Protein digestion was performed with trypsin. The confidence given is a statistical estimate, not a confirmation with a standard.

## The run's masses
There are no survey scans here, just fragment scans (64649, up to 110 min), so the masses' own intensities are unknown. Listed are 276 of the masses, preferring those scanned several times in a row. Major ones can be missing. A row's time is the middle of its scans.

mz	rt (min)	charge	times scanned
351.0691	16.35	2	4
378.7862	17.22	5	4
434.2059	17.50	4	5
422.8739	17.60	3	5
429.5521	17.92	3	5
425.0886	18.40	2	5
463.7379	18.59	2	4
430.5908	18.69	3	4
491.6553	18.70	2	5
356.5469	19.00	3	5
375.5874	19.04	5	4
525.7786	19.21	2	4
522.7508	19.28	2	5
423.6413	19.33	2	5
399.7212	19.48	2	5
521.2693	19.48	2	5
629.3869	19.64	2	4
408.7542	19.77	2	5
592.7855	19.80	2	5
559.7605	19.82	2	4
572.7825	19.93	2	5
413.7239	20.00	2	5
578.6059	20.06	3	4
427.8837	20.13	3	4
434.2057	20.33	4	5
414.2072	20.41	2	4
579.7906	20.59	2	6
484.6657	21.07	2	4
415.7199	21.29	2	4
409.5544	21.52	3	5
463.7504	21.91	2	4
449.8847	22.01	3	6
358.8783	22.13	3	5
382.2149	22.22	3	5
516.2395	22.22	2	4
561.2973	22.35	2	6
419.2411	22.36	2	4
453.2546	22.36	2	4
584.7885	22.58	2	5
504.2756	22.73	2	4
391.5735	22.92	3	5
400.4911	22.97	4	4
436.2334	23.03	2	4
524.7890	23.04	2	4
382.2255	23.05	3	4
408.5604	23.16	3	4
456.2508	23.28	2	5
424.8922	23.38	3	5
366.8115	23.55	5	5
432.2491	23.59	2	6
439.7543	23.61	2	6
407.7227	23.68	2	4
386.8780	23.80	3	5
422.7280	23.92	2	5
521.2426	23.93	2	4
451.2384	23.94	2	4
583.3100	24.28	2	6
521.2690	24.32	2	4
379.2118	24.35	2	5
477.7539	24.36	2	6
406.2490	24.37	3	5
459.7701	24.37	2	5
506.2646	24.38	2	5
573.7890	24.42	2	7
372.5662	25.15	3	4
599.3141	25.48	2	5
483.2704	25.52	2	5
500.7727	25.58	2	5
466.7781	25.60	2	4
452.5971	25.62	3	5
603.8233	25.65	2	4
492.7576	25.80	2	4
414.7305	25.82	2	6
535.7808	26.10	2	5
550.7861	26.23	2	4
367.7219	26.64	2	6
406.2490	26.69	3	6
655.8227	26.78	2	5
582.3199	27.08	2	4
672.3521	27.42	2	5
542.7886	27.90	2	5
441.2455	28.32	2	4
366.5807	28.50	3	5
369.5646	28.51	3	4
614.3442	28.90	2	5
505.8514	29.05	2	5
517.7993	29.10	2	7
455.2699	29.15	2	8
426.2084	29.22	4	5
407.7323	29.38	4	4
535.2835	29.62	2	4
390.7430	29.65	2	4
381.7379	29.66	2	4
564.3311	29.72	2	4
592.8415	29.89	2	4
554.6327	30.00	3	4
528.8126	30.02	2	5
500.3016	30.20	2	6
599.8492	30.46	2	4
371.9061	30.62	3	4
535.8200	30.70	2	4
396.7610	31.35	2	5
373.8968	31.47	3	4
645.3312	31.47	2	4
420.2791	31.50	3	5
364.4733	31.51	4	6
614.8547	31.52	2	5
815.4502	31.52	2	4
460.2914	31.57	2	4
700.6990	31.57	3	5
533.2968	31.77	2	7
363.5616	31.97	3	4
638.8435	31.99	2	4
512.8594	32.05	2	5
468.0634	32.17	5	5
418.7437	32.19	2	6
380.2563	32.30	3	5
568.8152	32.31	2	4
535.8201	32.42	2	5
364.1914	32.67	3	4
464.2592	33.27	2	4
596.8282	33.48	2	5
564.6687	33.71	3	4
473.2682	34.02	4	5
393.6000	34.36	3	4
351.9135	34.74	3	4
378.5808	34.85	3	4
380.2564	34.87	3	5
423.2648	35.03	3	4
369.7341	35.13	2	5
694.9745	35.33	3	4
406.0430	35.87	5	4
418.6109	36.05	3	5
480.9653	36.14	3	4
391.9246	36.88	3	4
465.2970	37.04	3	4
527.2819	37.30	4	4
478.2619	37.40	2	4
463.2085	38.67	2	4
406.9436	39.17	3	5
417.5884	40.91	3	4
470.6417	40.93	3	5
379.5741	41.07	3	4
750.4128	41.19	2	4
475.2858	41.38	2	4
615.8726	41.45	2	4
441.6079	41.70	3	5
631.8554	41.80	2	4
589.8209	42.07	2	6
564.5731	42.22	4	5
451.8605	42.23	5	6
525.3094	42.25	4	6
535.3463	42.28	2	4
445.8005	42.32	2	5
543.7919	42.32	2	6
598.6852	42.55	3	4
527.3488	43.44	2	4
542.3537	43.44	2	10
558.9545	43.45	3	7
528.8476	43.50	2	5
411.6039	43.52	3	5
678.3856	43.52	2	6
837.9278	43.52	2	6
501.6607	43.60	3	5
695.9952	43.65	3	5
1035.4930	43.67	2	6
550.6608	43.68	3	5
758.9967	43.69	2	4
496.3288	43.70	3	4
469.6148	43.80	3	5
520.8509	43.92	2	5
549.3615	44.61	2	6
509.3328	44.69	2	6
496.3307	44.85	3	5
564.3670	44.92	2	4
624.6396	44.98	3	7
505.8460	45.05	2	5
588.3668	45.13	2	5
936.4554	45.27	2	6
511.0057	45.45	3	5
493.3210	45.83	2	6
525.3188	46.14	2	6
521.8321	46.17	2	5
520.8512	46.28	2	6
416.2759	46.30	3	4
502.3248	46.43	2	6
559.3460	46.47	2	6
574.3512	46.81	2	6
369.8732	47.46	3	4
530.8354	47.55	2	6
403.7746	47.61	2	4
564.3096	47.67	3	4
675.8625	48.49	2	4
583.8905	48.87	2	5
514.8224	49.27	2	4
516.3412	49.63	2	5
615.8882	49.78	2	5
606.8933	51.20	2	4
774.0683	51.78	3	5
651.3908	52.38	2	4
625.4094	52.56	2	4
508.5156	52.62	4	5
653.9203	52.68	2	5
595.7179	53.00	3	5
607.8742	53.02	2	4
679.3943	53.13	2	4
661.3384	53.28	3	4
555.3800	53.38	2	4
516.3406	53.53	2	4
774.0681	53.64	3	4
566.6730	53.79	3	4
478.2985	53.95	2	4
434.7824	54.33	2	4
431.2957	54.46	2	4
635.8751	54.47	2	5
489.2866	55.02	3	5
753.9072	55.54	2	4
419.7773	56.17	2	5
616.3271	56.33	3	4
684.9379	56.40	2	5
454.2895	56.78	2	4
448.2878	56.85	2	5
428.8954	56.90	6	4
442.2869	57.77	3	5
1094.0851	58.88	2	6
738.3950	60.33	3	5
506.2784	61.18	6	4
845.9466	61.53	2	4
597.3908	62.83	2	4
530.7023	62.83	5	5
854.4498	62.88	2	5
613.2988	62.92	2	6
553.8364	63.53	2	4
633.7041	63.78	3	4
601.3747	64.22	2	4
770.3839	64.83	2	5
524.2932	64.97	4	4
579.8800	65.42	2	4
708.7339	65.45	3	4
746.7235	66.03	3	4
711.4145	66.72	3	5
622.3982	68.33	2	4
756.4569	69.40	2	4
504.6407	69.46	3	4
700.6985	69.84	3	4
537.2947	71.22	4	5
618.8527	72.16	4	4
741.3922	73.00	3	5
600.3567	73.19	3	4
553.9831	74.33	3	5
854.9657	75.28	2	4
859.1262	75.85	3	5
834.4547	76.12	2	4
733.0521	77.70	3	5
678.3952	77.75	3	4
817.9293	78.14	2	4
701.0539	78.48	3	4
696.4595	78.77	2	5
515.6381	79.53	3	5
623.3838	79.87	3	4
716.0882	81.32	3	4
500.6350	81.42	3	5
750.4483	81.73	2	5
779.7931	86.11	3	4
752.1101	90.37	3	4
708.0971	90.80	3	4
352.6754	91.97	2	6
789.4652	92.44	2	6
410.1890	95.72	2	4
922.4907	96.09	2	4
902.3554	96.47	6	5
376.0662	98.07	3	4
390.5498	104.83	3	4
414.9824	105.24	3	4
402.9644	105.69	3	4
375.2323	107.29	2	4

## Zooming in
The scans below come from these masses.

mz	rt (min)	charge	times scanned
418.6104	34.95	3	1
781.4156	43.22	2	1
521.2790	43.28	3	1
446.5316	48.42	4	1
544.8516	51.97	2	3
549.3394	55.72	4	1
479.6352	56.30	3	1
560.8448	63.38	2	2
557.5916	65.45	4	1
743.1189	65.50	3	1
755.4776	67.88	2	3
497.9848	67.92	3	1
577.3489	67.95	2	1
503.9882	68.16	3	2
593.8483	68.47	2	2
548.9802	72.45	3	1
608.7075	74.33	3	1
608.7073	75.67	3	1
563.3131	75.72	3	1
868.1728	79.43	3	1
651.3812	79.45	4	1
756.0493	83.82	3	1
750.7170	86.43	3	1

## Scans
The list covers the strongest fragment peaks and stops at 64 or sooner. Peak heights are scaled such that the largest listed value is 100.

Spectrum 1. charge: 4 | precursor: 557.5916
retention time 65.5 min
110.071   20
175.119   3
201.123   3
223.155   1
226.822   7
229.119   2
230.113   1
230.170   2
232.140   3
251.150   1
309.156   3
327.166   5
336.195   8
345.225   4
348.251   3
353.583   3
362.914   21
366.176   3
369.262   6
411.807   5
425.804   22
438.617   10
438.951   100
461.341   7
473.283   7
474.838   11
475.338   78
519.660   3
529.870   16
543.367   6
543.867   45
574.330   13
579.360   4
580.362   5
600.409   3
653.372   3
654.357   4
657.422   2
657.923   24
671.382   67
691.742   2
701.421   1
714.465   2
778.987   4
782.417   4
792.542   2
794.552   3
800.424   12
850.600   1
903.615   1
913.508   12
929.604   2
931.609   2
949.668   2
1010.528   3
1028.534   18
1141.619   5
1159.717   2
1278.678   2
Peak assignments: 175.119 -> y1 +R, 232.140 -> y2 +G, 345.225 -> y3 +I, 473.283 -> y4 +Q, 574.330 -> y5 +T, 671.382 -> y6 +P, 336.195 -> y6++, 800.424 -> y7 +E, 913.508 -> y8 +I, 1028.534 -> y9 +D, 1141.619 -> y10 +I, 1278.678 -> y11 +H, 369.262 -> b1++ +[+304.2071]-K[+304.2071], 850.600 -> b2 +I, 425.804 -> b2++, 949.668 -> b3 +V, 475.338 -> b3++, 543.867 -> b4++ +H, 362.914 -> b4+++, 600.409 -> b5++ +I, 657.923 -> b6++ +D, 438.951 -> b6+++, 714.465 -> b7++ +I, 778.987 -> b8++ +E, 519.660 -> b8+++, 653.372 -> y6-H2O, 654.357 -> y6-NH3, 782.417 -> y7-H2O, 1010.528 -> y9-H2O, 201.123 -> int ID-CO, 223.155 -> int HI-CO, 229.119 -> int ID, 230.113 -> int TQ, 251.150 -> int HI, 309.156 -> int PTQ-H2O, 327.166 -> int PTQ, 366.176 -> int HID, 110.071 -> immonium H
Plausible peptides:
1) [+304.2071]-K[+304.2071]IVHIDIEPTQIGR, secure, 99%

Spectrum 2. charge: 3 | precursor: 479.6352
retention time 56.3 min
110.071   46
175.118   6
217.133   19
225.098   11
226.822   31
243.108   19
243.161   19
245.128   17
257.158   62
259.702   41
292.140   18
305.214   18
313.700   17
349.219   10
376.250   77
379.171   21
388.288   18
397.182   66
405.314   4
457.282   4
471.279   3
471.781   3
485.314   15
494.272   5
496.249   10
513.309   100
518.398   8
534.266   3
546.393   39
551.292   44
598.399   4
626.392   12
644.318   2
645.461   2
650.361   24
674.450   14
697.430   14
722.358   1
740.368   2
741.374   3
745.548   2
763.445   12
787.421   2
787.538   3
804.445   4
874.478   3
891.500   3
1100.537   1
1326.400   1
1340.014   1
Peak assignments: 175.118 -> y1 +R, 494.272 -> y4 +VGY, 551.292 -> y5 +G, 650.361 -> y6 +V, 763.445 -> y7 +L, 891.500 -> y8 +Q, 546.393 -> b2 +K[+304.2071]L, 674.450 -> b3 +Q, 787.538 -> b4 +L, 534.266 -> y5-NH3, 874.478 -> y8-NH3, 405.314 -> a1, 518.398 -> a2, 305.214 -> cleaved tag
Plausible peptides:
1) K[+304.2071]LQLVGVGYR, probable, 95%

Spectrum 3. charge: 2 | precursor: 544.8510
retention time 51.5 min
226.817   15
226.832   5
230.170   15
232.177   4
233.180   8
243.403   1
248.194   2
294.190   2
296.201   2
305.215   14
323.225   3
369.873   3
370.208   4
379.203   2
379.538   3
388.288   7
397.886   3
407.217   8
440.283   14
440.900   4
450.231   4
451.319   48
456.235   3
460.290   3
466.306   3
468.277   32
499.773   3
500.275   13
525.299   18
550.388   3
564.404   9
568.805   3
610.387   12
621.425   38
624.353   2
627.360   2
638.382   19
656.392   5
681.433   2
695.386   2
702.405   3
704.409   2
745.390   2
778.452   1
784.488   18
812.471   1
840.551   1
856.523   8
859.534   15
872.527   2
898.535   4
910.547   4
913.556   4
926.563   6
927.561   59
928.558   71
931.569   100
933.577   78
Peak assignments: -
Plausible peptides: unassigned

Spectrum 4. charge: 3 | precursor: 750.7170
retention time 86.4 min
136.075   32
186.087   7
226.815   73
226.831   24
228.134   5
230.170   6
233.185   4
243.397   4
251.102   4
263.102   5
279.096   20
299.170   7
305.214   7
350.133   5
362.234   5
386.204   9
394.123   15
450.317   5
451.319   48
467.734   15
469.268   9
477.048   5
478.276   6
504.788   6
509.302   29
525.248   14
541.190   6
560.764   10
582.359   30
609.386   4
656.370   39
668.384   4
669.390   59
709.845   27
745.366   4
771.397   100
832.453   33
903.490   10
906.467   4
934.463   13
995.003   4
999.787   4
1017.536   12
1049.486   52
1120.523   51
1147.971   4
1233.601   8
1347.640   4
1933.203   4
Peak assignments: 451.319 -> y1 +K[+304.2071], 582.359 -> y2 +M, 669.390 -> y3 +S, 832.453 -> y4 +Y, 903.490 -> y5 +A, 1017.536 -> y6 +N, 362.234 -> b1 +[+304.2071]-G, 509.302 -> b2 +F, 656.370 -> b3 +F, 771.397 -> b4 +D, 934.463 -> b5 +Y, 1049.486 -> b6 +D, 1120.523 -> b7 +A, 1233.601 -> b8 +L, 1347.640 -> b9 +N, 906.467 -> a5, 186.087 -> int NA, 228.134 -> int LN, 251.102 -> int YS, 263.102 -> int FD, 279.096 -> int DY, 299.170 -> int ALN, 350.133 -> int YDA, 394.123 -> int DYD, 541.190 -> int FDYD, 136.075 -> immonium Y, 305.214 -> cleaved tag
Plausible peptides:
1) [+304.2071]-GFFDYDALNAYSMK[+304.2071], secure, 99%

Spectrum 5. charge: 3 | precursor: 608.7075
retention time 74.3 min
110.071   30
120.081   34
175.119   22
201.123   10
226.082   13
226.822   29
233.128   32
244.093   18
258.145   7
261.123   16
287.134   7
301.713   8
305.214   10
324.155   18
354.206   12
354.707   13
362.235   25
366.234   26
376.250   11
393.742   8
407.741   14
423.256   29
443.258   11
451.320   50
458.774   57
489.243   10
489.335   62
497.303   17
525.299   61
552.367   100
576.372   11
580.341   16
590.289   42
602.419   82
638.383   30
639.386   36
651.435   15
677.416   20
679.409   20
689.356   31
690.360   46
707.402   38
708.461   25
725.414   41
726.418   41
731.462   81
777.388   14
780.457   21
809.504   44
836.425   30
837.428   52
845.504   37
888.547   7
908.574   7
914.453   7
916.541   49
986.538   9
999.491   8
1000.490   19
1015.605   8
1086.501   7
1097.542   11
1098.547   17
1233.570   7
Peak assignments: 451.320 -> y1 +K[+304.2071], 552.367 -> y2 +T, 651.435 -> y3 +V, 708.461 -> y4 +G, 809.504 -> y5 +T, 908.574 -> y6 +V, 376.250 -> b1 +[+304.2071]-A, 489.335 -> b2 +L, 602.419 -> b3 +I, 731.462 -> b4 +Q[+0.9840], 845.504 -> b5 +N, 916.541 -> b6 +A, 1015.605 -> b7 +V, 888.547 -> a6, 258.145 -> int VTG, 305.214 -> cleaved tag
Plausible peptides:
1) [+304.2071]-ALIQ[+0.9840]NAVTGVTK[+304.2071], secure, 99%

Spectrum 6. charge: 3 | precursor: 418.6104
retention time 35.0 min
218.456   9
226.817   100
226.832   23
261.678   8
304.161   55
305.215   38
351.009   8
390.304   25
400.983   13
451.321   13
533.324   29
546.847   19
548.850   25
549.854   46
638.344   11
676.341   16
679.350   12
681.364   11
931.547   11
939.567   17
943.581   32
Peak assignments: -
Plausible peptides: unidentified

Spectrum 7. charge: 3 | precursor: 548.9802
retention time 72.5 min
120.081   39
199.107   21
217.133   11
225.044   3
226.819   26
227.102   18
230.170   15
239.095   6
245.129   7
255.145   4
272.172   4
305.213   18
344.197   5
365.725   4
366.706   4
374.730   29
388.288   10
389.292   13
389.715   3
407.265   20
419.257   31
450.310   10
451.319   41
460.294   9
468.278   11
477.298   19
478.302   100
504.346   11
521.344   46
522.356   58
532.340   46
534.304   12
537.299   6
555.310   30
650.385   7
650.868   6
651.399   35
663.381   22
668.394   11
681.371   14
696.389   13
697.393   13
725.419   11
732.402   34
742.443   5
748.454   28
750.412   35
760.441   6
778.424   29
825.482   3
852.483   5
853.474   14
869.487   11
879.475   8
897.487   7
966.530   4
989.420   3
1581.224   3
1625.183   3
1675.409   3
Peak assignments: 451.319 -> y1 +K[+304.2071], 522.356 -> y2 +A, 651.399 -> y3 +E, 748.454 -> y4 +P, 374.730 -> y4++, 419.257 -> b1 +[+304.2071]-N, 532.340 -> b2 +L, 663.381 -> b3 +M, 750.412 -> b4 +S, 897.487 -> b5 +F, 365.725 -> y4-H2O++, 732.402 -> b4-H2O, 879.475 -> b5-H2O, 504.346 -> a2, 869.487 -> a5, 199.107 -> int PE-CO, 217.133 -> int FP-CO, 227.102 -> int PE, 245.129 -> int FP, 120.081 -> immonium F, 305.213 -> cleaved tag
Plausible peptides:
1) [+304.2071]-NLMSFPEAK[+304.2071], secure, 99%

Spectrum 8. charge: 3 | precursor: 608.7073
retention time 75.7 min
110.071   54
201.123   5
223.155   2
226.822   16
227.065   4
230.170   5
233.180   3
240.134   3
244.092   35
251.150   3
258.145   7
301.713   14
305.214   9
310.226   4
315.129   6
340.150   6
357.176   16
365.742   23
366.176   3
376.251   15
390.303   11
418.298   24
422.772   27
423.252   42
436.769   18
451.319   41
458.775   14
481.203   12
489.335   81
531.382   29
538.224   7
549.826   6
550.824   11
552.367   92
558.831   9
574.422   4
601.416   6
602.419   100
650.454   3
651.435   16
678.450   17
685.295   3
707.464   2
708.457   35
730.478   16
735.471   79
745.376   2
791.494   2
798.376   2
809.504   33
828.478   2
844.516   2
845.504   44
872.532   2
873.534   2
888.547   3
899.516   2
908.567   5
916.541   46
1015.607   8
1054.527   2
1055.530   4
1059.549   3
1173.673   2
The same precursor as scan 5. A modification may sit on another residue here, which would move the fragments between the two sites. Recurring here: scan 5's b6, b7, y1, y2, y3, y4, y5 and y6.
Peak assignments: 451.319 -> y1 +K[+304.2071], 552.367 -> y2 +T, 651.435 -> y3 +V, 708.457 -> y4 +G, 809.504 -> y5 +T, 908.567 -> y6 +V, 376.251 -> b1 +[+304.2071]-A, 489.335 -> b2 +L, 602.419 -> b3 +I, 730.478 -> b4 +Q, 845.504 -> b5 +N[+0.9840], 916.541 -> b6 +A, 1015.607 -> b7 +V, 1173.673 -> b9 +TG, 791.494 -> y5-H2O, 828.478 -> b5-NH3, 899.516 -> b6-NH3, 574.422 -> a3, 888.547 -> a6, 201.123 -> int VT, 240.134 -> int VTG-H2O, 244.092 -> int QN[+0.9840], 258.145 -> int VTG, 315.129 -> int QN[+0.9840]A, 357.176 -> int IQN[+0.9840], 305.214 -> cleaved tag
Plausible peptides:
1) [+304.2071]-ALIQN[+0.9840]AVTGVTK[+304.2071], secure, 99%

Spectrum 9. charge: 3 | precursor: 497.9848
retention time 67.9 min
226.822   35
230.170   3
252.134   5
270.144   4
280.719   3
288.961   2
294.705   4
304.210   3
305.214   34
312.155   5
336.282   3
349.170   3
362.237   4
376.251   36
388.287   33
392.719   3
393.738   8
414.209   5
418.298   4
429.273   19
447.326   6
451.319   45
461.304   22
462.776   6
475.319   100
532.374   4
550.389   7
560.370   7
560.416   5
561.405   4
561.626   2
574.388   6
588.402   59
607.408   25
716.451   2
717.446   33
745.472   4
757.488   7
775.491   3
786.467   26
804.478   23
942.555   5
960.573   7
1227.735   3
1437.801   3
Peak assignments: 451.319 -> y1 +K[+304.2071], 550.389 -> y2 +V, 607.408 -> y3 +G, 304.210 -> y3++, 775.491 -> y5 +S[-18.0106]V, 376.251 -> b1 +[+304.2071]-A, 475.319 -> b2 +V, 588.402 -> b3 +L, 717.446 -> b4 +E, 786.467 -> b5 +S[-18.0106], 942.555 -> b7 +VG, 532.374 -> y2-H2O, 757.488 -> y5-H2O, 447.326 -> a2, 312.155 -> int LES[-18.0106], 305.214 -> cleaved tag
Plausible peptides:
1) [+304.2071]-AVLES[-18.0106]VGVK[+304.2071], favoured, 80%

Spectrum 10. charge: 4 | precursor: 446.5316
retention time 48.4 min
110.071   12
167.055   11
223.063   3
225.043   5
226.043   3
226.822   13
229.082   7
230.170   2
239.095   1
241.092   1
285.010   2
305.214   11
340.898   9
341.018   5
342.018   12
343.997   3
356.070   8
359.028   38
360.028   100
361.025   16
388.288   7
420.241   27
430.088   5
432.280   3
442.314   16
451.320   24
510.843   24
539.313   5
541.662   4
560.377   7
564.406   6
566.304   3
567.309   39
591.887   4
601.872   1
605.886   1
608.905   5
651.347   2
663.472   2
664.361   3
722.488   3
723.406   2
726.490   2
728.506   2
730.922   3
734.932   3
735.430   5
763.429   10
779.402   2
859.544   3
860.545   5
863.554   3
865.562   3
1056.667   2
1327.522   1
Peak assignments: 451.320 -> y1 +K[+304.2071], 442.314 -> y2++ +K[+304.2071], 510.843 -> y3++ +H, 340.898 -> y3+++, 560.377 -> y4++ +V, 608.905 -> y5++ +P, 420.241 -> b1 +[+304.2071]-D, 567.309 -> b2 +F, 664.361 -> b3 +P, 763.429 -> b4 +V, 539.313 -> a2, 735.430 -> a4, 110.071 -> immonium H, 305.214 -> cleaved tag
Plausible peptides:
1) [+304.2071]-DFPVHK[+304.2071]K[+304.2071], secure, 99%

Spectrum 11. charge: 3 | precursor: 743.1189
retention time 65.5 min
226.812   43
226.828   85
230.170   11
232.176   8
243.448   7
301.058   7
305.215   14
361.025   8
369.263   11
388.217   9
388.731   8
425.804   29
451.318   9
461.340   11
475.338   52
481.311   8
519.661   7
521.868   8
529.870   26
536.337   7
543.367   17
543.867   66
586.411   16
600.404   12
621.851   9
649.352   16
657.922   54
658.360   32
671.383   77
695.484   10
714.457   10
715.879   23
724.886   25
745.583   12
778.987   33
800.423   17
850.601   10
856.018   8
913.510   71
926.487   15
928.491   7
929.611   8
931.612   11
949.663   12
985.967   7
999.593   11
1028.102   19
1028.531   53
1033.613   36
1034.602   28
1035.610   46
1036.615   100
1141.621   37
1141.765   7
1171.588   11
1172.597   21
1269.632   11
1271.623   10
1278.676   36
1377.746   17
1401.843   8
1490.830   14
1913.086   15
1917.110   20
The same neutral mass as scan 1, at another charge and at about the same time. Shared peaks include that scan's b7++, b8++, y6, y7, y8, y9, y10 and y11.
Peak assignments: 671.383 -> y6, 800.423 -> y7 +E, 913.510 -> y8 +I, 1028.531 -> y9 +D, 1141.621 -> y10 +I, 1278.676 -> y11 +H, 1377.746 -> y12 +V, 1490.830 -> y13 +I, 369.263 -> b1++ +[+304.2071]-K[+304.2071], 850.601 -> b2 +I, 425.804 -> b2++, 949.663 -> b3 +V, 475.338 -> b3++, 543.867 -> b4++ +H, 600.404 -> b5++ +I, 657.922 -> b6++ +D, 714.457 -> b7++ +I, 778.987 -> b8++ +E, 305.215 -> cleaved tag
Plausible peptides:
1) [+304.2071]-K[+304.2071]IVHIDIEPTQIGR, secure, 99%

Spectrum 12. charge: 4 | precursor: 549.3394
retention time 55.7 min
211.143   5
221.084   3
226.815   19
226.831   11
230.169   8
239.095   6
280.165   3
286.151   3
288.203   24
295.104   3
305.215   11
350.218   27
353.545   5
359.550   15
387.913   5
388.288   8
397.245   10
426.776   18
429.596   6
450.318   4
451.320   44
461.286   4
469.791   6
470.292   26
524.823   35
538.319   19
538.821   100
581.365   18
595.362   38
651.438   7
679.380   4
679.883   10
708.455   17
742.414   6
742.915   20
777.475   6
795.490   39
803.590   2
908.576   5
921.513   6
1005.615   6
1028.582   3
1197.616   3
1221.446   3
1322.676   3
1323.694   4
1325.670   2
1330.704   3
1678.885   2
Peak assignments: 451.320 -> y1 +K[+304.2071], 651.438 -> y3 +SI, 708.455 -> y4 +G, 795.490 -> y5 +S, 908.576 -> y6 +I, 1005.615 -> y7 +P, 426.776 -> b2++ +[+304.2071]-K[+304.2071]D, 470.292 -> b3++ +S, 538.821 -> b4++ +H, 359.550 -> b4+++, 595.362 -> b5++ +L, 397.245 -> b5+++, 429.596 -> b6+++ +P, 777.475 -> y5-H2O, 461.286 -> b3-H2O++, 211.143 -> int LP, 305.215 -> cleaved tag
Plausible peptides:
1) [+304.2071]-K[+304.2071]DSHLPISGSIK[+304.2071], secure, 99%

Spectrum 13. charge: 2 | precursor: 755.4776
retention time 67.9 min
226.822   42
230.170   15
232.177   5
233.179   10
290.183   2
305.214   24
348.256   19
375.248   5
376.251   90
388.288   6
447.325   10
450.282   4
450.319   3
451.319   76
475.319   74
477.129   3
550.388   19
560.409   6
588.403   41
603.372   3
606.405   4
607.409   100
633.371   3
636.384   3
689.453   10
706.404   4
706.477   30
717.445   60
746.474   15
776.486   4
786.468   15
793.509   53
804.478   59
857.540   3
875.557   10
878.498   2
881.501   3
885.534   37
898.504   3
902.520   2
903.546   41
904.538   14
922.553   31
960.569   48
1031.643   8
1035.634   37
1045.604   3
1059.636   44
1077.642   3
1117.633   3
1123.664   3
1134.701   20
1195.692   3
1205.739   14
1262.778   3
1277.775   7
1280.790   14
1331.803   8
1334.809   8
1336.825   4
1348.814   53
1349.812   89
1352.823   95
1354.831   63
Peak assignments: 451.319 -> y1 +K[+304.2071], 550.388 -> y2 +V, 607.409 -> y3 +G, 706.477 -> y4 +V, 793.509 -> y5 +S, 922.553 -> y6 +E, 1035.634 -> y7 +L, 1134.701 -> y8 +V, 376.251 -> b1 +[+304.2071]-A, 475.319 -> b2 +V, 588.403 -> b3 +L, 717.445 -> b4 +E, 804.478 -> b5 +S, 903.546 -> b6 +V, 960.569 -> b7 +G, 1059.636 -> b8 +V, 689.453 -> y4-NH3, 776.486 -> y5-NH3, 904.538 -> y6-H2O, 786.468 -> b5-H2O, 885.534 -> b6-H2O, 348.256 -> a1, 447.325 -> a2, 560.409 -> a3, 875.557 -> a6, 1031.643 -> a8, 746.474 -> prec-H2O++, 305.214 -> cleaved tag
Plausible peptides:
1) [+304.2071]-AVLESVGVK[+304.2071], secure, 99%

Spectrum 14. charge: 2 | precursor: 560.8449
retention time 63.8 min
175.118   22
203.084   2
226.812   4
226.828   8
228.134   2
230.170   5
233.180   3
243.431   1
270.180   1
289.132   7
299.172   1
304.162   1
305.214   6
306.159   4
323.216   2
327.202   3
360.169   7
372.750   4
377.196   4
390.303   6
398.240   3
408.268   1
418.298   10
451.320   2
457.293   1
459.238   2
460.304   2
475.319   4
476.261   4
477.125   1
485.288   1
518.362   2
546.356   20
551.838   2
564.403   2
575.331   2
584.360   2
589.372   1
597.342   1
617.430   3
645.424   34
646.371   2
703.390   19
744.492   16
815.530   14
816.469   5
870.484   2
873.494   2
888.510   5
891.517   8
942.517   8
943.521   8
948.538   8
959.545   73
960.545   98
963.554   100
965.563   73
Peak assignments: 175.118 -> y1 +R, 306.159 -> y2 +M, 377.196 -> y3 +A, 476.261 -> y4 +V, 575.331 -> y5 +V, 646.371 -> y6 +A, 703.390 -> y7 +G, 418.298 -> b1 +[+304.2071]-I, 475.319 -> b2 +G, 546.356 -> b3 +A, 645.424 -> b4 +V, 744.492 -> b5 +V, 815.530 -> b6 +A, 289.132 -> y2-NH3, 360.169 -> y3-NH3, 459.238 -> y4-NH3, 390.303 -> a1, 518.362 -> a3, 617.430 -> a4, 551.838 -> prec-H2O++, 228.134 -> int GAV, 270.180 -> int AVV, 327.202 -> int GAVV, 305.214 -> cleaved tag
Plausible peptides:
1) [+304.2071]-IGAVVAMR, secure, 99%

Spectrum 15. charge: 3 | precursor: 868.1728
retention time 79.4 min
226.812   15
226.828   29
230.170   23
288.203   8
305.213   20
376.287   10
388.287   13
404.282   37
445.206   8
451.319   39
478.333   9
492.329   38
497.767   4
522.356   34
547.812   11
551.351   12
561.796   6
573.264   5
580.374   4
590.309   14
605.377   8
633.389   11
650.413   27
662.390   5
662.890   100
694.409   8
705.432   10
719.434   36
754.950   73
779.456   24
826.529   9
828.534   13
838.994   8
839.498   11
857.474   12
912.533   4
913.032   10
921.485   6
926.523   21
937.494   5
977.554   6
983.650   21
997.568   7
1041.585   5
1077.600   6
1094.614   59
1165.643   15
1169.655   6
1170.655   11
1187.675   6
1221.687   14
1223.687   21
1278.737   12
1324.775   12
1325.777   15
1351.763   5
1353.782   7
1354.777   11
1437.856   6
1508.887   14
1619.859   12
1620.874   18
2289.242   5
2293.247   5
Peak assignments: 451.319 -> y1 +K[+304.2071], 522.356 -> y2 +A, 650.413 -> y3 +Q, 779.456 -> y4 +E, 926.523 -> y5 +F, 997.568 -> y6 +A, 1094.614 -> y7 +P, 547.812 -> y7++, 1165.643 -> y8 +A, 1278.737 -> y9 +I, 1619.859 -> y12 +PED, 404.282 -> b1 +[+304.2071]-V, 551.351 -> b2 +F, 983.650 -> b3 +K[+304.2071], 492.329 -> b3++, 605.377 -> b5++ +PE, 1324.775 -> b6 +D, 662.890 -> b6++, 1437.856 -> b7 +I, 719.434 -> b7++, 1508.887 -> b8 +A, 754.950 -> b8++, 838.994 -> b10++ +PA, 912.533 -> b11++ +F, 633.389 -> y3-NH3, 376.287 -> a1, 445.206 -> int PAFE, 573.264 -> int PAFEQ, 580.374 -> int FK[+304.2071], 305.213 -> cleaved tag, 839.498 -> b10++ isotope, 1325.777 -> b6 isotope, 1620.874 -> y12 isotope
Plausible peptides:
1) [+304.2071]-VFK[+304.2071]PEDIAPAFEQAK[+304.2071], secure, 99%

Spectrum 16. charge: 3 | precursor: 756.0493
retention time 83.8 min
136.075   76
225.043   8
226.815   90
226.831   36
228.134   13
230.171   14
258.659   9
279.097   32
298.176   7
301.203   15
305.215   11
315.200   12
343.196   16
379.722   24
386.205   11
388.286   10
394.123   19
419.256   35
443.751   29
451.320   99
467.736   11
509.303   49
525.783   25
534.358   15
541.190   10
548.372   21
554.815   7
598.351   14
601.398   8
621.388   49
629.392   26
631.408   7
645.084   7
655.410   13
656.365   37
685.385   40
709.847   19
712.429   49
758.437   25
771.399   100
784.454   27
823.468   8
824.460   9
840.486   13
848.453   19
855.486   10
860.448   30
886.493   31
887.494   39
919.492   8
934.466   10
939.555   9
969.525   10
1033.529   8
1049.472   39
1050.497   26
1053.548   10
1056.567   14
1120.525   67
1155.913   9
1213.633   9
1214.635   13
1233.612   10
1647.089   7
Relative to scan 4, the neutral mass is about 16.00 Da heavier. Recurring here: that scan's b2, b3, b4, b5, b7, b8 and y1. Shifted by that mass: that scan's y2 to 598.351, y3 to 685.385, y4 to 848.453, y5 to 919.492, y6 to 1033.529.
Peak assignments: 451.320 -> y1 +K[+304.2071], 598.351 -> y2 +M[+15.9949], 685.385 -> y3 +S, 343.196 -> y3++, 848.453 -> y4 +Y, 919.492 -> y5 +A, 1033.529 -> y6 +N, 509.303 -> b2 +[+304.2071]-GF, 656.365 -> b3 +F, 771.399 -> b4 +D, 934.466 -> b5 +Y, 1120.525 -> b7 +DA, 1233.612 -> b8 +L, 534.358 -> y2-CH4SO, 621.388 -> y3-CH4SO, 784.454 -> y4-CH4SO, 855.486 -> y5-CH4SO, 969.525 -> y6-CH4SO, 394.123 -> int DYD, 541.190 -> int FDYD, 136.075 -> immonium Y, 305.215 -> cleaved tag
Plausible peptides:
1) [+304.2071]-GFFDYDALNAYSM[+15.9949]K[+304.2071], secure, 99%
Apparently also in the isolation window: [+304.2071]-NPLEQYYLVQGGFK[+304.2071] [z=3] - 629.392 -> b3, 655.410 -> y3, 712.429 -> y4, 758.437 -> b4, 840.486 -> y5, 886.493 -> b5, 939.555 -> y6

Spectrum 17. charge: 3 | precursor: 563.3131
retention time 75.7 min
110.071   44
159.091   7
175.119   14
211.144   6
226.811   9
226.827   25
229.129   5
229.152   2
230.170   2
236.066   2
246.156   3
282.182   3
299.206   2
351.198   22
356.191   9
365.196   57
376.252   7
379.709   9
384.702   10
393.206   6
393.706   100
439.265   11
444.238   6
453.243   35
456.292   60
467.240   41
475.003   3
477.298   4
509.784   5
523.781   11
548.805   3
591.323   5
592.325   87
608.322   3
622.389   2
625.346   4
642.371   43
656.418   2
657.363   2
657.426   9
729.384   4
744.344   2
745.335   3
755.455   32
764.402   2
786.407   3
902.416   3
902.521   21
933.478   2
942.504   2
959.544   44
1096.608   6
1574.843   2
Peak assignments: 175.119 -> y1 +R, 246.156 -> y2 +A, 456.292 -> y4 +PI, 642.371 -> y5 +W, 755.455 -> y6 +L, 902.521 -> y7 +F, 959.544 -> y8 +G, 1096.608 -> y9 +H, 548.805 -> y9++, 376.252 -> b1 +[+304.2071]-A, 477.298 -> b2 +T, 592.325 -> b3 +D, 729.384 -> b4 +H, 365.196 -> b4++, 786.407 -> b5 +G, 393.706 -> b5++, 933.478 -> b6 +F, 467.240 -> b6++, 523.781 -> b7++ +L, 229.129 -> y2-NH3, 439.265 -> y4-NH3, 625.346 -> y5-NH3, 356.191 -> b4-H2O++, 384.702 -> b5-H2O++, 211.144 -> int PI, 282.182 -> int PIA, 110.071 -> immonium H, 159.091 -> immonium W
Plausible peptides:
1) [+304.2071]-ATDHGFLWPIAR, secure, 99%

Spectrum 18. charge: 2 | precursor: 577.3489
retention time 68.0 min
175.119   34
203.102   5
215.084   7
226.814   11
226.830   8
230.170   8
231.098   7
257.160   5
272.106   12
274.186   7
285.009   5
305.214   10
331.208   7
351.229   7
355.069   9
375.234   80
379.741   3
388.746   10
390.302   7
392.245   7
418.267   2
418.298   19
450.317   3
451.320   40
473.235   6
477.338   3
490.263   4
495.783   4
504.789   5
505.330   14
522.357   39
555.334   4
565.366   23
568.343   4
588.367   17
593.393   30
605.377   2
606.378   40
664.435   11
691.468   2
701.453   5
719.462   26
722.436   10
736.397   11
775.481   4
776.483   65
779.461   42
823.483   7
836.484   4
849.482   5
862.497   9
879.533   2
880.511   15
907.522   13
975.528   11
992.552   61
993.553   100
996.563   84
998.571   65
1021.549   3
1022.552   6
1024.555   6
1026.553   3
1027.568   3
Peak assignments: 175.119 -> y1 +R, 274.186 -> y2 +V, 375.234 -> y3 +T, 490.263 -> y4 +D, 736.397 -> y6 +FV, 418.298 -> b1 +[+304.2071]-L, 565.366 -> b2 +F, 664.435 -> b3 +V, 779.461 -> b4 +D, 880.511 -> b5 +T, 257.160 -> y2-NH3, 473.235 -> y4-NH3, 862.497 -> b5-H2O, 390.302 -> a1, 568.343 -> prec-H2O++, 305.214 -> cleaved tag
Plausible peptides:
1) [+304.2071]-LFVDTVR, secure, 99%
Apparently also in the isolation window: [+304.2071]-SLTLGMTEAAK[+304.2071] [z=3] - 451.320 -> y1, 505.330 -> b2, 522.357 -> y2, 593.393 -> y3, 606.378 -> b3, 719.462 -> b4, 722.436 -> y4, 776.483 -> b5, 823.483 -> y5, 907.522 -> b6

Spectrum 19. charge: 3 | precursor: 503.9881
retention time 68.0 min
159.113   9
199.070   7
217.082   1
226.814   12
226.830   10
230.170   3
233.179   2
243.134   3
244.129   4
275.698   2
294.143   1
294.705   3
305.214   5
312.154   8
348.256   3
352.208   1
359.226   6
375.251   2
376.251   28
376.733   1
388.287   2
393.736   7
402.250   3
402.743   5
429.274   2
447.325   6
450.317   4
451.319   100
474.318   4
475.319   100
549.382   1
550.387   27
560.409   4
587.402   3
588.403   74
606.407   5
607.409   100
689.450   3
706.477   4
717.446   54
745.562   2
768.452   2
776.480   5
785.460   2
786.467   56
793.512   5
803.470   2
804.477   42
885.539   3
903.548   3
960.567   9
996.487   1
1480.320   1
Same neutral mass as scan 13, at another charge and at about the same time. The peaks in common include scan 13's b5, b6, b7, y1, y2, y3, y4 and y5.
Peak assignments: 451.319 -> y1 +K[+304.2071], 550.387 -> y2 +V, 275.698 -> y2++, 607.409 -> y3 +G, 706.477 -> y4 +V, 793.512 -> y5 +S, 376.251 -> b1 +[+304.2071]-A, 475.319 -> b2 +V, 588.403 -> b3 +L, 717.446 -> b4 +E, 804.477 -> b5 +S, 903.548 -> b6 +V, 960.567 -> b7 +G, 689.450 -> y4-NH3, 776.480 -> y5-NH3, 786.467 -> b5-H2O, 885.539 -> b6-H2O, 348.256 -> a1, 447.325 -> a2, 560.409 -> a3, 199.070 -> int ES-H2O, 217.082 -> int ES, 243.134 -> int LE, 244.129 -> int SVG, 305.214 -> cleaved tag
Plausible peptides:
1) [+304.2071]-AVLESVGVK[+304.2071], secure, 99%

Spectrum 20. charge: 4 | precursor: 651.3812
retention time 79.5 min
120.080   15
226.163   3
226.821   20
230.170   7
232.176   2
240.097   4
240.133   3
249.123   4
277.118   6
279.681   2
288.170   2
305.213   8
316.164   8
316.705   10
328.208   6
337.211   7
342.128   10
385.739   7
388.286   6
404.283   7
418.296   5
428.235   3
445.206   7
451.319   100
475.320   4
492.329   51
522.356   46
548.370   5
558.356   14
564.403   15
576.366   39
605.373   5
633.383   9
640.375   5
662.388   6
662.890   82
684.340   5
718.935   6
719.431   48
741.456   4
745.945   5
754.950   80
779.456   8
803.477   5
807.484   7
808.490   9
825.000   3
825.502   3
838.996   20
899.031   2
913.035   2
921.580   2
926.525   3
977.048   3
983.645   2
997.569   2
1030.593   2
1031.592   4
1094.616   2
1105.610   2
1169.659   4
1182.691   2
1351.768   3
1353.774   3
Same neutral mass as scan 15, in a different charge state and at about the same time. Recurring here: scan 15's b8++, b10++, y1, y2, y4, y5, y6 and y7.
Peak assignments: 451.319 -> y1 +K[+304.2071], 226.163 -> y1++, 522.356 -> y2 +A, 779.456 -> y4 +EQ, 926.525 -> y5 +F, 997.569 -> y6 +A, 1094.616 -> y7 +P, 404.283 -> b1 +[+304.2071]-V, 983.645 -> b3 +FK[+304.2071], 492.329 -> b3++, 605.373 -> b5++ +PE, 662.890 -> b6++ +D, 719.431 -> b7++ +I, 754.950 -> b8++ +A, 803.477 -> b9++ +P, 838.996 -> b10++ +A, 977.048 -> b12++ +FE, 633.383 -> y3-NH3, 745.945 -> b8-H2O++, 240.133 -> int APA, 249.123 -> int FE-CO, 277.118 -> int FE, 316.164 -> int PAF, 342.128 -> int PED, 445.206 -> int PAFE, 120.080 -> immonium F, 305.213 -> cleaved tag
Plausible peptides:
1) [+304.2071]-VFK[+304.2071]PEDIAPAFEQAK[+304.2071], secure, 99%

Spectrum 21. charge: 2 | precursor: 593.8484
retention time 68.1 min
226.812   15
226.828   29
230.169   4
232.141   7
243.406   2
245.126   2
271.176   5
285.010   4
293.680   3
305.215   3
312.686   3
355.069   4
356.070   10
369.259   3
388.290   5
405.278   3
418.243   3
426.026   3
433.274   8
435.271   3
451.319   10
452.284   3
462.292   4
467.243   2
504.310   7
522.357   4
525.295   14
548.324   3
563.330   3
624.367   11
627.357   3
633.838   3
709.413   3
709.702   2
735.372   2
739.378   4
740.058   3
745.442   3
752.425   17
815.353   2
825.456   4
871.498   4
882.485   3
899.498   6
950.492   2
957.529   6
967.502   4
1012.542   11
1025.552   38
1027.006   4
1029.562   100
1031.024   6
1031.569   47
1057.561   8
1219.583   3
Peak assignments: 435.271 -> y3 +FLR, 563.330 -> y4 +Q, 825.456 -> y6 +YV, 525.295 -> b2 +[+304.2071]-GY, 624.367 -> b3 +V, 752.425 -> b4 +Q, 899.498 -> b5 +F, 271.176 -> y2-NH3, 418.243 -> y3-NH3, 871.498 -> a5, 305.215 -> cleaved tag
Plausible peptides:
1) [+304.2071]-GYVQFLR, probable, 90%

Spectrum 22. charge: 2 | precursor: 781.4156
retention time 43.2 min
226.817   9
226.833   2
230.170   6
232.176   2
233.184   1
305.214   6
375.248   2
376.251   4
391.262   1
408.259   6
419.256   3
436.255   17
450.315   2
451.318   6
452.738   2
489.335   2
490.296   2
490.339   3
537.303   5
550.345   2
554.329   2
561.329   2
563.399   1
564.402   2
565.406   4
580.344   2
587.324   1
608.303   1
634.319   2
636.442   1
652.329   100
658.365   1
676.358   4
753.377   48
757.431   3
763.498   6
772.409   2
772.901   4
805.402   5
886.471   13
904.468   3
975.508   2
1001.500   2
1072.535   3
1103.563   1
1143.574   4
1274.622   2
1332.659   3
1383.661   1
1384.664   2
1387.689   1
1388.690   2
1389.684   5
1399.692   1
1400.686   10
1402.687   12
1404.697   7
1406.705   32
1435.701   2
Peak assignments: 587.324 -> y5, 658.365 -> y6 +A, 757.431 -> y7 +V, 886.471 -> y8 +E, 1001.500 -> y9 +D, 1072.535 -> y10 +A, 1143.574 -> y11 +A, 419.256 -> b1 +[+304.2071]-N, 490.296 -> b2 +A, 561.329 -> b3 +A, 676.358 -> b4 +D, 805.402 -> b5 +E, 904.468 -> b6 +V, 975.508 -> b7 +A, 1103.563 -> b8 +Q, 1274.622 -> b10 +GN, 391.262 -> a1, 772.409 -> prec-H2O++, 772.901 -> prec-NH3++, 305.214 -> cleaved tag
Plausible peptides:
1) [+304.2071]-NAADEVAQGNLR, secure, 99%

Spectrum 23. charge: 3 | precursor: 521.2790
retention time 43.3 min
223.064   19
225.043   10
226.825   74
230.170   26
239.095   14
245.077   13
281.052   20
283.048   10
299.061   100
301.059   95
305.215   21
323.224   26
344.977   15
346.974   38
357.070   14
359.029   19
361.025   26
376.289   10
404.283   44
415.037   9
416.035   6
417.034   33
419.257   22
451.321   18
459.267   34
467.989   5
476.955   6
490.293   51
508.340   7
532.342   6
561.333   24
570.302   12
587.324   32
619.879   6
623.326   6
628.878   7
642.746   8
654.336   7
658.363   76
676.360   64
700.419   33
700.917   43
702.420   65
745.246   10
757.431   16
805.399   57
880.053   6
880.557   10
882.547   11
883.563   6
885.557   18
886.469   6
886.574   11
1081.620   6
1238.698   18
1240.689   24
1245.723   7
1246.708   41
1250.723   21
The same neutral mass as scan 22, in a different charge state and at about the same time. Shared peaks include that scan's b2, b3, b4, b5, y5, y6, y7 and y8.
Peak assignments: 459.267 -> y4, 587.324 -> y5 +Q, 658.363 -> y6 +A, 757.431 -> y7 +V, 886.469 -> y8 +E, 419.257 -> b1 +[+304.2071]-N, 490.293 -> b2 +A, 561.333 -> b3 +A, 676.360 -> b4 +D, 805.399 -> b5 +E, 570.302 -> y5-NH3, 305.215 -> cleaved tag
Plausible peptides:
1) [+304.2071]-NAADEVAQGNLR, secure, 99%

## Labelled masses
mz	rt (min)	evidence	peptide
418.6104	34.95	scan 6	unassigned
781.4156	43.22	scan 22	[+304.2071]-NAADEVAQGNLR
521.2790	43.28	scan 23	[+304.2071]-NAADEVAQGNLR
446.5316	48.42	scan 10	[+304.2071]-DFPVHK[+304.2071]K[+304.2071]
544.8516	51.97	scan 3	unassigned
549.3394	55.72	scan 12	[+304.2071]-K[+304.2071]DSHLPISGSIK[+304.2071]
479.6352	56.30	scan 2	K[+304.2071]LQLVGVGYR
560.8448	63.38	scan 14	[+304.2071]-IGAVVAMR
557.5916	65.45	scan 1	[+304.2071]-K[+304.2071]IVHIDIEPTQIGR
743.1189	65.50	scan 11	[+304.2071]-K[+304.2071]IVHIDIEPTQIGR
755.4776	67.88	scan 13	[+304.2071]-AVLESVGVK[+304.2071]
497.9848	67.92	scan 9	[+304.2071]-AVLES[-18.0106]VGVK[+304.2071] (uncertain)
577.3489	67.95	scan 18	[+304.2071]-LFVDTVR
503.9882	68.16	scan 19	[+304.2071]-AVLESVGVK[+304.2071]
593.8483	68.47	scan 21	[+304.2071]-GYVQFLR
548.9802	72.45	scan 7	[+304.2071]-NLMSFPEAK[+304.2071]
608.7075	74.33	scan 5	[+304.2071]-ALIQ[+0.9840]NAVTGVTK[+304.2071]
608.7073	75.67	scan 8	[+304.2071]-ALIQN[+0.9840]AVTGVTK[+304.2071]
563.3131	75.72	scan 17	[+304.2071]-ATDHGFLWPIAR
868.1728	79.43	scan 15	[+304.2071]-VFK[+304.2071]PEDIAPAFEQAK[+304.2071]
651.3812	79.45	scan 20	[+304.2071]-VFK[+304.2071]PEDIAPAFEQAK[+304.2071]
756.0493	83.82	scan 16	[+304.2071]-GFFDYDALNAYSM[+15.9949]K[+304.2071]
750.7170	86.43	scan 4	[+304.2071]-GFFDYDALNAYSMK[+304.2071]